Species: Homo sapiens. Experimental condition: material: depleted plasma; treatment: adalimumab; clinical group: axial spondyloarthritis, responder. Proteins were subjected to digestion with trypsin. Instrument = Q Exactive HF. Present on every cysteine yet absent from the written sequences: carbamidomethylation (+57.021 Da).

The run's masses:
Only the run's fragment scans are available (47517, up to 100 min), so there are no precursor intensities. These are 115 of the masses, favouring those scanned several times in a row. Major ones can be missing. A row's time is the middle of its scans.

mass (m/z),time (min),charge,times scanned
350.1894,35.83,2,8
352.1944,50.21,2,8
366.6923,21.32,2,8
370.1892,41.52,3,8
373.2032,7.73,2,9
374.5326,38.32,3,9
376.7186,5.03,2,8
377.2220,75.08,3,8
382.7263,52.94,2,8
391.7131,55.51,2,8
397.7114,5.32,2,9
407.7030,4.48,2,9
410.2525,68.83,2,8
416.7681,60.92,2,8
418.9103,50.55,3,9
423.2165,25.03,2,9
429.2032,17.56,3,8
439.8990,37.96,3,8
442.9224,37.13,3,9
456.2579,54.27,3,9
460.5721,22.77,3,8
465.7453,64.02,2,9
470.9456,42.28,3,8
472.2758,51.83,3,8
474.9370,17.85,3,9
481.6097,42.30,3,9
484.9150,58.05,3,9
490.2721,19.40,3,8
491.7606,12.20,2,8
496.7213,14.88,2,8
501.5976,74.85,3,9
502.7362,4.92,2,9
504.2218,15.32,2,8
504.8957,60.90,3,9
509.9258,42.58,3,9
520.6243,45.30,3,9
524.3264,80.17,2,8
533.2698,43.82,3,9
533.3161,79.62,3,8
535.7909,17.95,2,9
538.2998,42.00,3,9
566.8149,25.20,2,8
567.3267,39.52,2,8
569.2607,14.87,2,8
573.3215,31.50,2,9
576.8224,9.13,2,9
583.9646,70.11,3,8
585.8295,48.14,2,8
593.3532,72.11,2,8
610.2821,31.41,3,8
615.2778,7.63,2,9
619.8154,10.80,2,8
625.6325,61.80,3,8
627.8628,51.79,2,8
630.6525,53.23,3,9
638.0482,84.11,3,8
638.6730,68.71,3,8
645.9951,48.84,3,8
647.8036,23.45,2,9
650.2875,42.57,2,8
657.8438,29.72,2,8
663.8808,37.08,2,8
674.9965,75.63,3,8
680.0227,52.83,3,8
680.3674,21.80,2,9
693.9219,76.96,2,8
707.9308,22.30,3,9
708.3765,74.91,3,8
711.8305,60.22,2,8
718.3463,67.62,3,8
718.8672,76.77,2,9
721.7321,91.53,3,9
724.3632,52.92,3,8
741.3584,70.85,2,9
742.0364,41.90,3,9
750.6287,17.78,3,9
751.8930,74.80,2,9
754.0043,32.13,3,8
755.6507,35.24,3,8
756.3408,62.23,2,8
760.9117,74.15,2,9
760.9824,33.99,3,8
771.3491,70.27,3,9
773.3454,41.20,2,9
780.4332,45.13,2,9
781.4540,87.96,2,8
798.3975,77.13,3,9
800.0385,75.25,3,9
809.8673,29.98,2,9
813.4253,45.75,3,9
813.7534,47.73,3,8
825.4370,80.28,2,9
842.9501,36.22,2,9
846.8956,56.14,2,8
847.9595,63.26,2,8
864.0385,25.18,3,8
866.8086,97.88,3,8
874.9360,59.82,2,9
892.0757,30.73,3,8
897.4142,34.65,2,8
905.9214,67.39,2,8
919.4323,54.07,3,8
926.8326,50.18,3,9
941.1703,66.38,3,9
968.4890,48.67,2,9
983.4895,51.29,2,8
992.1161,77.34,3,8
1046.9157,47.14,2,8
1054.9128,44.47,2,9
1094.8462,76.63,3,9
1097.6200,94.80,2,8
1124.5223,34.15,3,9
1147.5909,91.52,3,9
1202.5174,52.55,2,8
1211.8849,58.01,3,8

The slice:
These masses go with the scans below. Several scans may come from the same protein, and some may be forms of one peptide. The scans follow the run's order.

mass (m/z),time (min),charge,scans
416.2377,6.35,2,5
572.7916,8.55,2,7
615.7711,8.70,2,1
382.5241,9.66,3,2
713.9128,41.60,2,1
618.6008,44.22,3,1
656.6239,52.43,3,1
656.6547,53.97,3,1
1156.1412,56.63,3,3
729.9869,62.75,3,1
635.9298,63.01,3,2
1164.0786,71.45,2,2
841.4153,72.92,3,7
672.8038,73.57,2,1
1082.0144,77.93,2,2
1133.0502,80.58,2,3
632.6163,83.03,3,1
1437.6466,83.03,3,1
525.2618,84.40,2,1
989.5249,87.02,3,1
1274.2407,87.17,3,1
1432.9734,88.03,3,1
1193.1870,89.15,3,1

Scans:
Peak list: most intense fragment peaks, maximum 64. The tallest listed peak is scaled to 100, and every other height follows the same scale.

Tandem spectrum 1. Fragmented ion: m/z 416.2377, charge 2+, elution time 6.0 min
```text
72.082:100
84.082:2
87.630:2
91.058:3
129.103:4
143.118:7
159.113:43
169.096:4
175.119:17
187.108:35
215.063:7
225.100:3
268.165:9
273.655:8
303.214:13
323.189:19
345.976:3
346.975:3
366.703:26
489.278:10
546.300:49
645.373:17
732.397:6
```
Best hit: VSVGGEKR
Probability: 0.99
Source protein: Complement factor B (CFB, P00751)
Peak labels: y1 175.119, y2 303.214, y4 489.278, y5 546.300, y5 2+ 273.655, y6 645.373, y6 2+ 323.189, y7 732.397, y7 2+ 366.703, b2 187.108, b2-H2O 169.096, b3-H2O 268.165, a2 159.113, immonium V 72.082, immonium K-NH3 84.082

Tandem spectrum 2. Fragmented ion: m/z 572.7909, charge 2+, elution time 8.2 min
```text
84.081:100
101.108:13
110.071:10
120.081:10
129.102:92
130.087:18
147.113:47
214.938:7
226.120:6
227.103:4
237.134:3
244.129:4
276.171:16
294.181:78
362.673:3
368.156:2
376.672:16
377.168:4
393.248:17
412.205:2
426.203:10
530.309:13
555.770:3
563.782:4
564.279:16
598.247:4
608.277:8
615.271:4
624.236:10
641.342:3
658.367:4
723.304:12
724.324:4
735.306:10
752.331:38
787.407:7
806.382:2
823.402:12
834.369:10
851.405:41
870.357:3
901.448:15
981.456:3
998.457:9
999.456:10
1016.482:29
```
Best hit: KDNEQHVFK
Probability: 0.99
Source protein: Complement factor B (CFB, P00751)
Peak labels: y1 147.113, y2 294.181, y3 393.248, y4 530.309, y5 658.367, y6 787.407, y7 901.448, y8 1016.482, b2 244.129, b5 615.271, b6 752.331, b6 2+ 376.672, b7 851.405, b7 2+ 426.203, b8 998.457, y1-H2O 129.102, y1-NH3 130.087, y2-H2O 276.171, y5-NH3 641.342, y8-NH3 999.456, b2-H2O 226.120, b2-NH3 227.103, b5-NH3 598.247, b6-NH3 735.306, b6-NH3 2+ 368.156, b7-NH3 834.369, b8-NH3 981.456, a1 101.108, a7 823.402, precursor-H2O 2+ 563.782, precursor-NH3 2+ 564.279, internal HV 237.134, immonium K-NH3 84.081, immonium H 110.071, immonium F 120.081

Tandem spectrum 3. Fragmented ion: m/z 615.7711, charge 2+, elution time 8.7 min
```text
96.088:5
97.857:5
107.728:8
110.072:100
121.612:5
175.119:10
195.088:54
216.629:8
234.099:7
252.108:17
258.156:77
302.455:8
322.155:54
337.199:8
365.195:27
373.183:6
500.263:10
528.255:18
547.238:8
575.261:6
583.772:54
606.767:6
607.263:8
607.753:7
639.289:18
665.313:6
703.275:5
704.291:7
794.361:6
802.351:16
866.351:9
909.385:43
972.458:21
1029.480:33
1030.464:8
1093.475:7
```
Best hit: HGGLYHEN[+0.9840]M[+15.9949]R
Probability: 0.99
Source protein: Complement factor H (CFH, P08603)
Peak labels: y1 175.119, y2 322.155, y5 703.275, y6 866.351, y9 1093.475, y9 2+ 547.238, b2 195.088, b3 252.108, b4 365.195, b5 528.255, b6 665.313, b7 794.361, b8 909.385, y2-CH4SO 258.156, y3-CH4SO 373.183, y5-CH4SO 639.289, y6-CH4SO 802.351, y8-CH4SO 972.458, y9-CH4SO 1029.480, b3-H2O 234.099, a4 337.199, a5 500.263, precursor-CH4SO 2+ 583.772, precursor-H2O 2+ 606.767, precursor-NH3 2+ 607.263, immonium H 110.072

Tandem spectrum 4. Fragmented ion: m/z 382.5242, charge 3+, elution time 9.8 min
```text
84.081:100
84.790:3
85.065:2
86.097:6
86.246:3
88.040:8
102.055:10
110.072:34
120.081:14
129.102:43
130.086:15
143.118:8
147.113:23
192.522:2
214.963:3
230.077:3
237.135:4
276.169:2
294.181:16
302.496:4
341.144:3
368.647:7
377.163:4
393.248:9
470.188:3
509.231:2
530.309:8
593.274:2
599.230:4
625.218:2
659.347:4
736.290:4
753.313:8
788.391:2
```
Relative to scan 2, this peptide measures about 0.98 Da heavier. Recurring here: that scan's y1, y2, y3 and y4. Moved by the same mass, divided by the ion's charge: that scan's b6 to 753.313, b6 2+ to 377.163, y5 to 659.347, y6 to 788.391.
Best hit: KDNEQ[+0.9840]HVFK
Probability: 0.99
Source protein: Complement factor B (CFB, P00751)
Peak labels: y1 147.113, y2 294.181, y3 393.248, y4 530.309, y5 659.347, y6 788.391, y8 2+ 509.231, b6 753.313, b6 2+ 377.163, y1-H2O 129.102, y1-NH3 130.086, y2-H2O 276.169, b3-NH3 341.144, b4-NH3 470.188, b5-NH3 599.230, b6-NH3 736.290, b6-NH3 2+ 368.647, internal DN 230.077, internal HV 237.135, immonium K-NH3 84.081, immonium D 88.040, immonium E 102.055, immonium H 110.072, immonium F 120.081

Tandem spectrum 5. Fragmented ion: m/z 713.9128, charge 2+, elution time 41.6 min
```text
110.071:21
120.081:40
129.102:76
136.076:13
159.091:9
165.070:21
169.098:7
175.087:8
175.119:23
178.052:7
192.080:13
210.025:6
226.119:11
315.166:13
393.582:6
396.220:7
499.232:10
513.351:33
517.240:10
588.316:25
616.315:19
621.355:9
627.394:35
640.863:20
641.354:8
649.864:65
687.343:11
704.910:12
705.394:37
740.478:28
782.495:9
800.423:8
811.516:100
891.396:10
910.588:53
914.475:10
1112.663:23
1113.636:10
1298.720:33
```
Best hit: KGEW[+15.9949]VALNPLRK
Probability: 0.90
Source protein: Complement factor H (CFH, P08603)
Peak labels: y4 513.351, y5 627.394, y6 740.478, y7 811.516, y8 910.588, y9 1112.663, y10 2+ 621.355, y11 1298.720, y11 2+ 649.864, b3 315.166, b4 517.240, b5 616.315, b6 687.343, b7 800.423, b8 914.475, b11 2+ 640.863, y1-H2O 129.102, y11-NH3 2+ 641.354, b2-NH3 169.098, b4-H2O 499.232, a5 588.316, precursor-H2O 2+ 704.910, precursor-NH3 2+ 705.394, immonium W 159.091

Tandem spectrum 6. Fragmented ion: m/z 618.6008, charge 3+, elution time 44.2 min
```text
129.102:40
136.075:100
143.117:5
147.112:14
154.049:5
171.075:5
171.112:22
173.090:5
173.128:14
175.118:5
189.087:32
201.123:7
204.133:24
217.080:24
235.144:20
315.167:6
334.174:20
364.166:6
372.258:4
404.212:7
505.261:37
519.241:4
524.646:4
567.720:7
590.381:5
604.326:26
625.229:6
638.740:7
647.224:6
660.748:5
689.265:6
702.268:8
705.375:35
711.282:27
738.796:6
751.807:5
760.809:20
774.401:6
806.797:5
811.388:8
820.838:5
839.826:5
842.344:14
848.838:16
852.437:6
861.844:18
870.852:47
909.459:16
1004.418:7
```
Best hit: LGYVTADGETSGSITCGK plus a calcium ion in place of two protons (+37.947 Da), site not determined
Probability: 0.90
Source protein: Complement factor H (CFH, P08603)
Peak labels: y1 147.112, y2 204.133, y3 364.166, y11 2+ 567.720, y12 2+ 625.229, y13 2+ 660.748, y14 2+ 711.282, y15 2+ 760.809, y16 2+ 842.344, y17 2+ 870.852, b2 171.112, b3 334.174, y1-H2O 129.102, y14-H2O 2+ 702.268, y15-H2O 2+ 751.807, y17-H2O 2+ 861.844, a2 143.117, internal TS-H2O 171.075, internal TA 173.090, internal VT-CO 173.128, internal TS 189.087, internal VT 201.123, immonium Y 136.075

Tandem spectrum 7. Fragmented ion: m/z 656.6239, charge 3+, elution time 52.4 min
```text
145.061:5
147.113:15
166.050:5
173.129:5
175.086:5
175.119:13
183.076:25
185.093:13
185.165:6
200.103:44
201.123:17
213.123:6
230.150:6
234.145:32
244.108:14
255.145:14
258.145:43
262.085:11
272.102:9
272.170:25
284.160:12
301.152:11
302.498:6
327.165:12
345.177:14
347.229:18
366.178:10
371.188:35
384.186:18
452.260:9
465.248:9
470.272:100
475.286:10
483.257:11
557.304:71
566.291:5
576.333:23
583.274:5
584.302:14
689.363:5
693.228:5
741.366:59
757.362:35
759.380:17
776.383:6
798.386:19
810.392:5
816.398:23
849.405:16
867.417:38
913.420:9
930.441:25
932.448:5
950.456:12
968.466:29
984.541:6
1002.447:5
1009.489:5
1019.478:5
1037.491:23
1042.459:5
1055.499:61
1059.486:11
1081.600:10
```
Best hit: AQTTVTCM[+15.9949]ENGW[+15.9949]SPTPR
Probability: 0.90
Source protein: Complement factor H (CFH, P08603)
Peak labels: y1 175.119, y2 272.170, y4 470.272, y5 557.304, y6 759.380, y7 816.398, y8 930.441, y9 1059.486, b2 200.103, b3 301.152, y2-NH3 255.145, y4-H2O 452.260, y6-H2O 741.366, y6-H2O 2+ 371.188, y7-H2O 798.386, y8-NH3 913.420, y9-NH3 1042.459, b2-NH3 183.076, b4-H2O 384.186, b5-H2O 483.257, b6-H2O 584.302, internal TV-CO 173.129, internal SP 185.093, internal TV 201.123, internal TC 262.085

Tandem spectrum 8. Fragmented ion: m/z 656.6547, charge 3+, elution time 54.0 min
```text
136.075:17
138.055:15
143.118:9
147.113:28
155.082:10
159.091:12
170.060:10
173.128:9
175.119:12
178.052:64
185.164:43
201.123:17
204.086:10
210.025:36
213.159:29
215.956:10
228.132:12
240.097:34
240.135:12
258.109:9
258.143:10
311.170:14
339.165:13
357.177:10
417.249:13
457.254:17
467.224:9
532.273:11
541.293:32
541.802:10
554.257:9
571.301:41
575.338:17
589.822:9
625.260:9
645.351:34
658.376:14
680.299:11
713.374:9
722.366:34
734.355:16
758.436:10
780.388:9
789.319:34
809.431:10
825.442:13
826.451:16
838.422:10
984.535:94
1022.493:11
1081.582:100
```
Best hit: EQVQSCGPPPELLN[+0.9840]GNVK via the M+1 peak
Probability: 0.90
Source protein: Complement factor H (CFH, P08603)
Peak labels: y1 147.113, y4 417.249, y5 532.273, y6 645.351, y7 758.436, y9 984.535, y10 1081.582, y10 2+ 541.293, y11 2+ 589.822, b2 258.109, b3 357.177, b7 789.319, b2-H2O 240.097, b3-H2O 339.165, b4-H2O 467.224, b5-H2O 554.257, internal GP 155.082, internal QV 228.132

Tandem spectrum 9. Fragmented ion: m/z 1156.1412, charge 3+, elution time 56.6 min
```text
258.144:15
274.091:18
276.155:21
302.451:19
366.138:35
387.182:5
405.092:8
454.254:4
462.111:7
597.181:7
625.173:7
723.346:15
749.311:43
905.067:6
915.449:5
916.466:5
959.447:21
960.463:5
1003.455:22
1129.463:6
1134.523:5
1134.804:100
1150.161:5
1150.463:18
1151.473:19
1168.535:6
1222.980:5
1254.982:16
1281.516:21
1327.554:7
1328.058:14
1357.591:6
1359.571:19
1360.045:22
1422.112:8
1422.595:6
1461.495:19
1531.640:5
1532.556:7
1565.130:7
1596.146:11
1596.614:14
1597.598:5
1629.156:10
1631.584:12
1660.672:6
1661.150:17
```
Best hit: CN[-17.0265]M[+15.9949]GYEYSERGDAVCTESGWRPLPSCEEK
Probability: 0.40
Source protein: Complement factor H (CFH, P08603), if the peptide is right
Peak labels: y2 276.155, y6 749.311, y8 959.447, y12 2+ 723.346, y17 2+ 1003.455, b3 405.092, b4 462.111, b5 625.173, b12 1461.495, b13 1532.556, b14 1631.584, b23 2+ 1359.571, b26 2+ 1531.640, b27 2+ 1596.146, b28 2+ 1660.672, y2-H2O 258.144, y3-H2O 387.182, a5 597.181, precursor-CH4SO 3+ 1134.804, precursor-NH3 3+ 1150.463

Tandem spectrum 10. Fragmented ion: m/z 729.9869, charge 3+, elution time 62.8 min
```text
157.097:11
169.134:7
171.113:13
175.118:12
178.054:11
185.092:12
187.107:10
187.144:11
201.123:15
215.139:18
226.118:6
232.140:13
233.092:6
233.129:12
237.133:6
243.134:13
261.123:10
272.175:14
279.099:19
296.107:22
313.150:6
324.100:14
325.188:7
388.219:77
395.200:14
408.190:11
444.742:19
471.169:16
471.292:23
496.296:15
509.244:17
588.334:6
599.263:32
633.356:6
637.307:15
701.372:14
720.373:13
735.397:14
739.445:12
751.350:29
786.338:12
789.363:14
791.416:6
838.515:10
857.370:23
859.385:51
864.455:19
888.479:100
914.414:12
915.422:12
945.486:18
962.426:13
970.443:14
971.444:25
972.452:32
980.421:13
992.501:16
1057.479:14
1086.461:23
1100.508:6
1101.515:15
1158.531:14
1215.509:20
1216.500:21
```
Best hit: KCYFPYLENGYN[+0.9840]QNYGR via the M+1 peak
Probability: 0.45
Close rivals: KCYFPYLEN[+0.9840]GYN[+0.9840]QNYGR (0.40)
Source protein: Complement factor H (CFH, P08603) (or a close relative)
Peak labels for the leading candidate: y1 175.118, y2 232.140, y3 395.200, y4 509.244, y5 637.307, y9 1086.461, y10 1215.509, b4 599.263, b6 859.385, b7 972.452, b8 1101.515, y13-NH3 2+ 786.338, internal YFP 408.190, internal CYF 471.169

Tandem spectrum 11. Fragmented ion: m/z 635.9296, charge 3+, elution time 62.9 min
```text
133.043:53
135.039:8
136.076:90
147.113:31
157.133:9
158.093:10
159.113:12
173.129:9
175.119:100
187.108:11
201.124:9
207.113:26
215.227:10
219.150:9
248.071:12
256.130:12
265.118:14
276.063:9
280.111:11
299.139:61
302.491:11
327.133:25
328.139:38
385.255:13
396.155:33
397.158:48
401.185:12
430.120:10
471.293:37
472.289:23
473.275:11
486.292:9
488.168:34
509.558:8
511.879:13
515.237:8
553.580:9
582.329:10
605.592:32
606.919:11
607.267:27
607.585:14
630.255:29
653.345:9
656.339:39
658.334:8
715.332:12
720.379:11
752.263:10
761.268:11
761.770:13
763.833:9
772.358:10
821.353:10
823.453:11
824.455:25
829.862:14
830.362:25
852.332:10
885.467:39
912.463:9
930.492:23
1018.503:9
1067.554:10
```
Best hit: SCDNPYIPNGDYSPLR with a calcium ion in place of two protons (+37.947 Da) (unlocalised)
Probability: 0.40
Source protein: Complement factor H (CFH, P08603), if the peptide is right
Peak labels: y1 175.119, y3 385.255, y4 472.289, y12 2+ 715.332, y13 2+ 772.358, y13 3+ 515.237, y14 2+ 829.862, y14 3+ 553.580, y15 3+ 606.919, b2 248.071, y1-NH3 158.093, y13-NH3 2+ 763.833, y14-NH3 2+ 821.353, precursor-NH3 3+ 630.255, internal DNP 327.133, immonium C(cam) 133.043, immonium Y 136.076, y14 2+ 13C 830.362

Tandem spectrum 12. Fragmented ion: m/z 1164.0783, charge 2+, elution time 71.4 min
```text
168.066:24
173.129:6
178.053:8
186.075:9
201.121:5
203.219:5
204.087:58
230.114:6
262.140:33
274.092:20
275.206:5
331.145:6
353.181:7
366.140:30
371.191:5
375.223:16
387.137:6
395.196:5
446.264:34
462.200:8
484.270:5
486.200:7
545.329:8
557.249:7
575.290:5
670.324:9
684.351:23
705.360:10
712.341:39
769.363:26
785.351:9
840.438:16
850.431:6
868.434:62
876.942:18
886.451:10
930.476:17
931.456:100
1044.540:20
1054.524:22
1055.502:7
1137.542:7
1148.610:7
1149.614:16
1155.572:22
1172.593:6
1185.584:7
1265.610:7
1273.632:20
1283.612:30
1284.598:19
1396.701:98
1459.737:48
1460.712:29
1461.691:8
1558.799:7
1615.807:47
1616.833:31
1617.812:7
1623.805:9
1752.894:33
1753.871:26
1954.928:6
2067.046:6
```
Best hit: SITCIHGVWTQLPQ[+0.9840]CVAIDK
Probability: 0.98
Source protein: Complement factor H (CFH, P08603)
Peak labels: y2 262.140, y3 375.223, y4 446.264, y5 545.329, y6 705.360, y8 931.456, y9 1044.540, y10 1172.593, y11 1273.632, y12 1459.737, y13 1558.799, y14 1615.807, y15 1752.894, y15 2+ 876.942, b2 201.121, b4 462.200, b5 575.290, b6 712.341, b7 769.363, b8 868.434, b9 1054.524, b10 1155.572, b11 1283.612, b12 1396.701, y18-NH3 2+ 1055.502, b8-H2O 850.431, b10-H2O 1137.542, b11-H2O 1265.610, a2 173.129, a6 684.351, a8 840.438, internal TQ 230.114, internal CVA 331.145, internal PQ[+0.9840]CV 486.200, internal PQ[+0.9840]CVAI 670.324

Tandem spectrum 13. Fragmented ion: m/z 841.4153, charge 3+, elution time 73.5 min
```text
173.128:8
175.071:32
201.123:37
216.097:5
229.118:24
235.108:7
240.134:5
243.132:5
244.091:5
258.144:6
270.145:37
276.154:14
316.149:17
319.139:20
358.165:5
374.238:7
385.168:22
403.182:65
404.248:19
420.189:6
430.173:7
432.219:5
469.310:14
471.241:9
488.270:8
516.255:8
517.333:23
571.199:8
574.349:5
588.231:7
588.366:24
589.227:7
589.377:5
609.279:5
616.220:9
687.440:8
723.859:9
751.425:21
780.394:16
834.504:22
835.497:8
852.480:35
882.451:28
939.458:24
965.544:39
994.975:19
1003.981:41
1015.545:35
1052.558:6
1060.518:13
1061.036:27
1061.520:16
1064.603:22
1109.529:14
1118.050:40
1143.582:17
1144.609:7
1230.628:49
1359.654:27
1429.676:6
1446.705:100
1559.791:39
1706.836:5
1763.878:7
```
Best hit: SSIDIENGFISESQYTYALKEK
Probability: 0.99
Source protein: Complement factor H (CFH, P08603)
Peak labels: y2 276.154, y3 404.248, y4 517.333, y5 588.366, y6 751.425, y7 852.480, y8 1015.545, y9 1143.582, y10 1230.628, y11 1359.654, y12 1446.705, y12 2+ 723.859, y13 1559.791, y13 2+ 780.394, y14 1706.836, y15 1763.878, y15 2+ 882.451, y16 2+ 939.458, y17 2+ 1003.981, y18 2+ 1060.518, y19 2+ 1118.050, b2 175.071, b4 403.182, y2-H2O 258.144, y12-NH3 1429.676, y17-H2O 2+ 994.975, y19-NH3 2+ 1109.529, b3-H2O 270.145, b4-H2O 385.168, internal SI-CO 173.128, internal SI 201.123, internal SQ 216.097, internal ID 229.118, internal YA 235.108, internal IE 243.132, internal EN 244.091, internal SID 316.149, internal NGF 319.139, internal NGFI 432.219, internal IDIE 471.241

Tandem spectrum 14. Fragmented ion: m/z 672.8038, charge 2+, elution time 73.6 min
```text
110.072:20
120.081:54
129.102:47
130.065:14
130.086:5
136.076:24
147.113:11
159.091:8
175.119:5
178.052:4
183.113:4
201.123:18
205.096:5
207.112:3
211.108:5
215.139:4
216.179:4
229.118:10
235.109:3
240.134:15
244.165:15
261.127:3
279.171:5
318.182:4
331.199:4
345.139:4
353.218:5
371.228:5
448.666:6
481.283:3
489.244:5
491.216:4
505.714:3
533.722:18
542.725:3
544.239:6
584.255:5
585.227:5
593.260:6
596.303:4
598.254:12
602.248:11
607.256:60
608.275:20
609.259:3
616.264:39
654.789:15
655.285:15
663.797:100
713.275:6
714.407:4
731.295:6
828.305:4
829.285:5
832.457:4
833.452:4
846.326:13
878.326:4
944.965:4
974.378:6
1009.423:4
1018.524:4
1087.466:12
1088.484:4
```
Best hit: EKLQDEDLGFL, carrying a calcium ion in place of two protons (+37.947 Da) at an undetermined site
Probability: 0.90
Source protein: Complement factor B (CFB, P00751)
Peak labels: y2 279.171, y5 602.248, y6 731.295, y7 846.326, y8 974.378, y9 1087.466, y10 2+ 608.275, b3 371.228, b7 2+ 448.666, b8 1009.423, b9 2+ 533.722, b10 2+ 607.256, y3-H2O 318.182, y6-H2O 713.275, y7-H2O 828.305, b2-H2O 240.134, b3-H2O 353.218, b4-H2O 481.283, b5-H2O 596.303, b7-H2O 878.326, b10-H2O 2+ 598.254, precursor-H2O 2+ 663.797, internal GF 205.096, immonium F 120.081

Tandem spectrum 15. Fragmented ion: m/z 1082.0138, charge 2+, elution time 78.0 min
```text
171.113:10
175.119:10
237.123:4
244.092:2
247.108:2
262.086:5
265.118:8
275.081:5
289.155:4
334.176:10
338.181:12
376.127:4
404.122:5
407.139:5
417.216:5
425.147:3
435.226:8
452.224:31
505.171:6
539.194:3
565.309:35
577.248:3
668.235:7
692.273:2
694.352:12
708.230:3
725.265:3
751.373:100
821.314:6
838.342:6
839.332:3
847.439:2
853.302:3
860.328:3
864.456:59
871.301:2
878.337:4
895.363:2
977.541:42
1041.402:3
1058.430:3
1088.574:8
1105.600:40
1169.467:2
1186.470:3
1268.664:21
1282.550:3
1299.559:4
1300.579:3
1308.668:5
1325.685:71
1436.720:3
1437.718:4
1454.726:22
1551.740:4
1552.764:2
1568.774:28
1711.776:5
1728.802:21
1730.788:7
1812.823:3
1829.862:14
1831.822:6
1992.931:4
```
Best hit: AVYTCNEGYQLLGEINYR
Probability: 0.99
Source protein: Complement factor H (CFH, P08603)
Peak labels: y1 175.119, y2 338.181, y3 452.224, y4 565.309, y5 694.352, y6 751.373, y7 864.456, y8 977.541, y9 1105.600, y10 1268.664, y11 1325.685, y12 1454.726, y13 1568.774, y14 1728.802, y15 1829.862, b2 171.113, b3 334.176, b4 435.226, b7 838.342, b8 895.363, b9 1058.430, b11 1299.559, y9-NH3 1088.574, y11-NH3 1308.668, y12-H2O 1436.720, y13-NH3 1551.740, y15-NH3 1812.823, b4-H2O 417.216, b5-H2O 577.248, b6-NH3 692.273, b7-NH3 821.314, b8-NH3 878.337, b9-NH3 1041.402, b10-NH3 1169.467, b11-NH3 1282.550, internal YT-CO 237.123, internal NE 244.092, internal YT-H2O 247.108, internal TC 262.086, internal YT 265.118, internal CN 275.081, internal TCN 376.127, internal CNE 404.122, internal YTC-H2O 407.139, internal YTC 425.147, internal TCNE 505.171, internal YTCN 539.194, y12-H2O 13C 1437.718

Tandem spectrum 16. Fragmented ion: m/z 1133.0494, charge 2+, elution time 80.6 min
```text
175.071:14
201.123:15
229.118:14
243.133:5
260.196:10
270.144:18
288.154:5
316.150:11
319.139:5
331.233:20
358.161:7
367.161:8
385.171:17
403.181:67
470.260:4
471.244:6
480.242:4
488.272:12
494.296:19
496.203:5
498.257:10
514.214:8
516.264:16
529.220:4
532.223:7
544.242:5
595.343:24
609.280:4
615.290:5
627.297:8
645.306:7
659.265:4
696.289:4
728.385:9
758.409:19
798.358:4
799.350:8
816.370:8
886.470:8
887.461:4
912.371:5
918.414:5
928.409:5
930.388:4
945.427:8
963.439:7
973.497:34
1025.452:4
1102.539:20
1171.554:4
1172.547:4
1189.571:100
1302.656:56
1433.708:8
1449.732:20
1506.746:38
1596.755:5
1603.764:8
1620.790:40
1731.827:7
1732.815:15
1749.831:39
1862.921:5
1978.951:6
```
Against scan 13, the neutral mass is about 257.14 Da lighter. The peaks in common include scan 13's b2 and b4. Moved by the same mass: that scan's y4 to 260.196 (y2 here), y5 to 331.233 (y3 here), y6 to 494.296 (y4 here), y7 to 595.343 (y5 here), y8 to 758.409 (y6 here).
Best hit: SSIDIENGFISESQYTYALK
Probability: 0.99
Source protein: Complement factor H (CFH, P08603)
Peak labels: y2 260.196, y3 331.233, y4 494.296, y5 595.343, y6 758.409, y7 886.470, y8 973.497, y9 1102.539, y10 1189.571, y11 1302.656, y12 1449.732, y13 1506.746, y14 1620.790, y15 1749.831, y16 1862.921, b2 175.071, b3 288.154, b4 403.181, b5 516.264, b6 645.306, b8 816.370, b9 963.439, y10-H2O 1171.554, y10-NH3 1172.547, y14-NH3 1603.764, y15-H2O 1731.827, y15-NH3 1732.815, b3-H2O 270.144, b4-H2O 385.171, b5-H2O 498.257, b6-H2O 627.297, b8-H2O 798.358, b8-NH3 799.350, b9-H2O 945.427, a5 488.272, internal SI 201.123, internal ID 229.118, internal IE 243.133, internal SID 316.150, internal NGF 319.139, internal DIE 358.161, internal IDIE 471.244

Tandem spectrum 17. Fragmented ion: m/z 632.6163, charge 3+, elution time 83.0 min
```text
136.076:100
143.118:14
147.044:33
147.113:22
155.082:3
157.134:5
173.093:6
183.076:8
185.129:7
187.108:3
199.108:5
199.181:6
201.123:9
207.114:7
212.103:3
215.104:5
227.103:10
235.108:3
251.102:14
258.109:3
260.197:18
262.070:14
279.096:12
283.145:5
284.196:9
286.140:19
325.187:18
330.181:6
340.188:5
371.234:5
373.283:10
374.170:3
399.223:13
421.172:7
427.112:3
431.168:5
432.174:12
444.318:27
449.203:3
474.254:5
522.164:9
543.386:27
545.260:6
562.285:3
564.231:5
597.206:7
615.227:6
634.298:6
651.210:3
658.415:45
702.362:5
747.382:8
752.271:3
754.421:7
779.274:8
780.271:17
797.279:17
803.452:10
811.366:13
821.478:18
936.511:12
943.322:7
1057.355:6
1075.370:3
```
Best hit: EAGIPEFYDYDVALIK plus an iron(III) ion in place of three protons (+52.911 Da), site not determined
Probability: 0.90
Source protein: Complement factor B (CFB, P00751)
Peak labels: y1 147.113, y2 260.197, y3 373.283, y4 444.318, y5 543.386, y6 658.415, y7 821.478, y8 936.511, b3 258.109, b7 797.279, b9 1075.370, y13-NH3 2+ 811.366, b2-H2O 183.076, b9-H2O 1057.355, a2 173.093, internal AL-CO 157.134, internal AL 185.129, internal DV-CO 187.108, internal DV 215.104, internal YD-CO 251.102, internal YD 279.096, internal VAL 284.196, internal DVA 286.140, internal DVAL 399.223, internal YDVA 449.203, immonium Y 136.076

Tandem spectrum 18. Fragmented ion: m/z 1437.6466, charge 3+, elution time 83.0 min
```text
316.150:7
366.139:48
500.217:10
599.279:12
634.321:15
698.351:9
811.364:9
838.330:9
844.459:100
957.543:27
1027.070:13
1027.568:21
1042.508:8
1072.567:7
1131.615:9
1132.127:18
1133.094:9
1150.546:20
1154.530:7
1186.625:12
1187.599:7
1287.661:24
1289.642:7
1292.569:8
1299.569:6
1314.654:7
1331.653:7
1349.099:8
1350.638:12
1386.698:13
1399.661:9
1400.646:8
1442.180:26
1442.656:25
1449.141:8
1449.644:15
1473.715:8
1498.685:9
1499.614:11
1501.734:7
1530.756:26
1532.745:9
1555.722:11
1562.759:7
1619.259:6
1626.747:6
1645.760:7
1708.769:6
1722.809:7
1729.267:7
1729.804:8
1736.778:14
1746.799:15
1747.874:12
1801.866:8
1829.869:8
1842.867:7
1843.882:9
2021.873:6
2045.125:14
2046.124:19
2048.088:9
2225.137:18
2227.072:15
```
Best hit: no confident match

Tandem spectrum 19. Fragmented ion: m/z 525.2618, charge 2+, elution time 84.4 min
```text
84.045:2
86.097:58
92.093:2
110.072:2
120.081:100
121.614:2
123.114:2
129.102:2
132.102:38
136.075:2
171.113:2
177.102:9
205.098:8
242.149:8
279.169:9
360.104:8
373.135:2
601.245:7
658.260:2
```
Best hit: LQDEDLGFL
Probability: 0.95
Source protein: Complement factor B (CFB, P00751)
Peak labels: y1 132.102, y2 279.169, b2 242.149, b5 601.245, internal LG 171.113, internal GF-CO 177.102, internal GF 205.098, internal DED 360.104, internal QDE 373.135, immonium E-H2O 84.045, immonium L/I 86.097, immonium F 120.081

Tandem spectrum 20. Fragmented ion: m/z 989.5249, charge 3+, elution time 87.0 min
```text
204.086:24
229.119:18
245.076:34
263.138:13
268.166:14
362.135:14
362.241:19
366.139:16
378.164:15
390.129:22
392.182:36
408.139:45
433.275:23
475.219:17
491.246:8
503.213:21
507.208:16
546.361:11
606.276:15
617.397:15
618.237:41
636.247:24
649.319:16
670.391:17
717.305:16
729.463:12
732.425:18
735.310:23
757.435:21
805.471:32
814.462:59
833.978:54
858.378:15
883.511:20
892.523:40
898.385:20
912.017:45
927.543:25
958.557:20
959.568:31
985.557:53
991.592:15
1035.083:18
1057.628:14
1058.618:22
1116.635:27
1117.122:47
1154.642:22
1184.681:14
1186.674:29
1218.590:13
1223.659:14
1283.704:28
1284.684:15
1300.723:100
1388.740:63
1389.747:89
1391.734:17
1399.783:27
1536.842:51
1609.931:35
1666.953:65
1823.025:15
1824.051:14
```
Best hit: EDYLDVYVFGVGPLVNQVNIN[+0.9840]ALASKK
Probability: 0.90
Source protein: Complement factor B (CFB, P00751)
Peak labels: y3 362.241, y4 433.275, y5 546.361, y6 617.397, y7 732.425, y9 959.568, y10 1058.618, y11 1186.674, y12 1300.723, y13 1399.783, y15 1609.931, y15 2+ 805.471, y16 1666.953, y16 2+ 833.978, y17 2+ 883.511, y18 1823.025, y18 2+ 912.017, y19 2+ 985.557, y20 2+ 1035.083, y21 2+ 1116.635, y23 2+ 1223.659, b2 245.076, b3 408.139, b5 636.247, b6 735.310, b7 898.385, y12-NH3 1283.704, b3-H2O 390.129, b4-H2O 503.213, b5-H2O 618.237, b6-H2O 717.305, internal LD 229.119, internal VY 263.138, internal GPL 268.166, internal DVY 378.164, internal DYL 392.182, internal YLDV 491.246, internal DYLD 507.208

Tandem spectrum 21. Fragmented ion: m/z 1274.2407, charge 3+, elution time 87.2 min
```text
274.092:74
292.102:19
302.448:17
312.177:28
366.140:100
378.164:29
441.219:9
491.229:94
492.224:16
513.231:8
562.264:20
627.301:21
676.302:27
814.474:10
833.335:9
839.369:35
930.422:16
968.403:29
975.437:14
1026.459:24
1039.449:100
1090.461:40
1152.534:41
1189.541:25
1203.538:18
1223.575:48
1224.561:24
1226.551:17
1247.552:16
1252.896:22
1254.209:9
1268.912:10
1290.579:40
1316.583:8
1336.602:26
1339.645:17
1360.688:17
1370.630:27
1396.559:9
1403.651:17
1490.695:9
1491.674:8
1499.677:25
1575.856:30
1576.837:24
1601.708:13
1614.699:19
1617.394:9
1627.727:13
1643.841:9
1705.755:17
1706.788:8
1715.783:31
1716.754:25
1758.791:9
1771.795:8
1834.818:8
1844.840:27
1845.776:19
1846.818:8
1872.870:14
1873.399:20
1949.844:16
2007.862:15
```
Best hit: VKDM[+15.9949]ENLEDVFYQMIDESQSLSLCGM[+15.9949]VWEHR
Probability: 0.99
Source protein: Complement factor B (CFB, P00751)
Peak labels: y2 312.177, y3 441.219, y4 627.301, y7 930.422, y9 1203.538, y10 1290.579, y11 1403.651, y12 1490.695, y14 1705.755, y15 1834.818, y16 1949.844, y21 2+ 1316.583, y26 2+ 1601.708, b8 975.437, b9 1090.461, b10 1189.541, b11 1336.602, b12 1499.677, b13 1627.727, b14 1758.791, y8-CH4SO 1026.459, precursor-CH4SO 3+ 1252.896

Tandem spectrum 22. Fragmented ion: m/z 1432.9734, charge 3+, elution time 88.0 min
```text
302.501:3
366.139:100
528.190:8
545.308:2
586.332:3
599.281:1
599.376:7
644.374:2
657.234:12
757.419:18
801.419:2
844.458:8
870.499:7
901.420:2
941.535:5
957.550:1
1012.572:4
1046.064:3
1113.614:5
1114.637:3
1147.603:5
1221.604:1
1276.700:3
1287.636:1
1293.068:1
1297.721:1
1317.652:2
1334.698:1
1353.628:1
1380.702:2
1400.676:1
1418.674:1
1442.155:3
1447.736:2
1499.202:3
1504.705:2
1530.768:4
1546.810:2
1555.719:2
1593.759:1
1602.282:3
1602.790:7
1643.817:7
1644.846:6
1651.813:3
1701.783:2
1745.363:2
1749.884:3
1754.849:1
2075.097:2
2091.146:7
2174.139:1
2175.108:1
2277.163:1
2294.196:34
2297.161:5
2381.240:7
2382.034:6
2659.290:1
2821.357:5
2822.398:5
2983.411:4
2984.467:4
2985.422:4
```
Best hit: AVYTCNEGYQ[+0.9840]LLGEIN[+0.9840]YRECDTDGWTNDIPICEVVK
Probability: 0.45
Close rivals: AVYTCNEGYQLLGEIN[+0.9840]YRECDTDGWTNDIPICEVVK via the M+1 peak (0.05)
Either deamidation, or the instrument picked a heavier isotope.
Source protein: Complement factor H (CFH, P08603), if the peptide is right
Peak labels for the leading candidate: y7 844.458, y8 957.550, y11 1287.636, y13 1530.768, y21 2+ 1293.068, y25 2+ 1499.202, y26 2+ 1555.719, y28 2+ 1701.783

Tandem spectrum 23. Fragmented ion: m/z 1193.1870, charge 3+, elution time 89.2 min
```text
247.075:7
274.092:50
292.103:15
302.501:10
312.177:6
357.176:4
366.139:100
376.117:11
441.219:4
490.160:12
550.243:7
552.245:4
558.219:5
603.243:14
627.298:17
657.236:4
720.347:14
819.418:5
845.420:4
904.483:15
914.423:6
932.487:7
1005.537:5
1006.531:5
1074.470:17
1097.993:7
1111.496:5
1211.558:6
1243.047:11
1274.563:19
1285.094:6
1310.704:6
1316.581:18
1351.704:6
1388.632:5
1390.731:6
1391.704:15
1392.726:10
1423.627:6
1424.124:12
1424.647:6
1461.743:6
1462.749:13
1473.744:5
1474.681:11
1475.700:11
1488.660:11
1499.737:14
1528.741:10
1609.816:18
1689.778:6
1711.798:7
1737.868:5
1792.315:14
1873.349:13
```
Relative to scan 21, this peptide measures about 243.16 Da lighter. Shared peaks include that scan's y2, y3, y4 and y21 2+.
Best hit: DMENLEDVFYQM[+15.9949]IDESQSLSLCGMVWEHR
Probability: 0.99
Source protein: Complement factor B (CFB, P00751)
Peak labels: y2 312.177, y3 441.219, y4 627.298, y7 914.423, y10 1274.563, y12 1474.681, y14 1689.778, y20 2+ 1243.047, y21 2+ 1316.581, y23 2+ 1423.627, b2 247.075, b3 376.117, b4 490.160, b5 603.243, internal ENL 357.176, internal YQM[+15.9949]I 552.245, y23 2+ 13C 1424.124

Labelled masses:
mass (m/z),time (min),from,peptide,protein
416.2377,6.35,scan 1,VSVGGEKR,CFB
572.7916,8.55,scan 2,KDNEQHVFK,CFB
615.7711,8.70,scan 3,HGGLYHEN[+0.9840]M[+15.9949]R,CFH
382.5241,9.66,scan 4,KDNEQ[+0.9840]HVFK,CFB
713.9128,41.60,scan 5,KGEW[+15.9949]VALNPLRK,CFH
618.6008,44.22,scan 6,LGYVTADGETSGSITCGK with a calcium ion in place of two protons (+37.947 Da); the site is not settled,CFH
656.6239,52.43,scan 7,AQTTVTCM[+15.9949]ENGW[+15.9949]SPTPR,CFH
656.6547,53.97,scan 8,EQVQSCGPPPELLN[+0.9840]GNVK via the M+1 peak,CFH
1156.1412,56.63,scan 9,CN[-17.0265]M[+15.9949]GYEYSERGDAVCTESGWRPLPSCEEK (only a guess),"CFH, if the peptide is right"
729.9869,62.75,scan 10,KCYFPYLENGYN[+0.9840]QNYGR via the M+1 peak (modification uncertain),CFH (or a close relative)
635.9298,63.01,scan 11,SCDNPYIPNGDYSPLR with a calcium ion in place of two protons (+37.947 Da); the site is not settled (only a guess),"CFH, if the peptide is right"
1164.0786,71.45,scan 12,SITCIHGVWTQLPQ[+0.9840]CVAIDK,CFH
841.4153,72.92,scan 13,SSIDIENGFISESQYTYALKEK,CFH
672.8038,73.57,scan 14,"EKLQDEDLGFL plus a calcium ion in place of two protons (+37.947 Da), site not determined",CFB
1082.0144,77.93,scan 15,AVYTCNEGYQLLGEINYR,CFH
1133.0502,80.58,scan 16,SSIDIENGFISESQYTYALK,CFH
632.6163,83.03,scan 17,"EAGIPEFYDYDVALIK plus an iron(III) ion in place of three protons (+52.911 Da), site not determined",CFB
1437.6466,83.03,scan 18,unknown,-
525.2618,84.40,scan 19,LQDEDLGFL,CFB
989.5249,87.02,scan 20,EDYLDVYVFGVGPLVNQVNIN[+0.9840]ALASKK,CFB
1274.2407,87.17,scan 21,VKDM[+15.9949]ENLEDVFYQMIDESQSLSLCGM[+15.9949]VWEHR,CFB
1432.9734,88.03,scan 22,AVYTCNEGYQ[+0.9840]LLGEIN[+0.9840]YRECDTDGWTNDIPICEVVK (only a guess),"CFH, if the peptide is right"
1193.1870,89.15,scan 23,DMENLEDVFYQM[+15.9949]IDESQSLSLCGMVWEHR,CFB

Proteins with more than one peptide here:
- Scans 1, 2, 4, 14, 17, 19, 20, 21 and 23: 8 peptides of Complement factor B (CFB, P00751). These scans cover residues 420-485, 539-546, 566-581 and 754-764 of its 764 residues.
- Scans 3, 5, 6, 7, 8, 10, 12, 13, 15 and 16: 10 peptides of Complement factor H (CFH, P08603). These scans cover residues 68-79, 110-127, 332-341, 388-404, 425-441, 451-472, 479-496, 625-642 and 730-749 of its 1231 residues. 1 of the peptides could also come from a close relative. Scans 9, 11 and 22 may belong here too.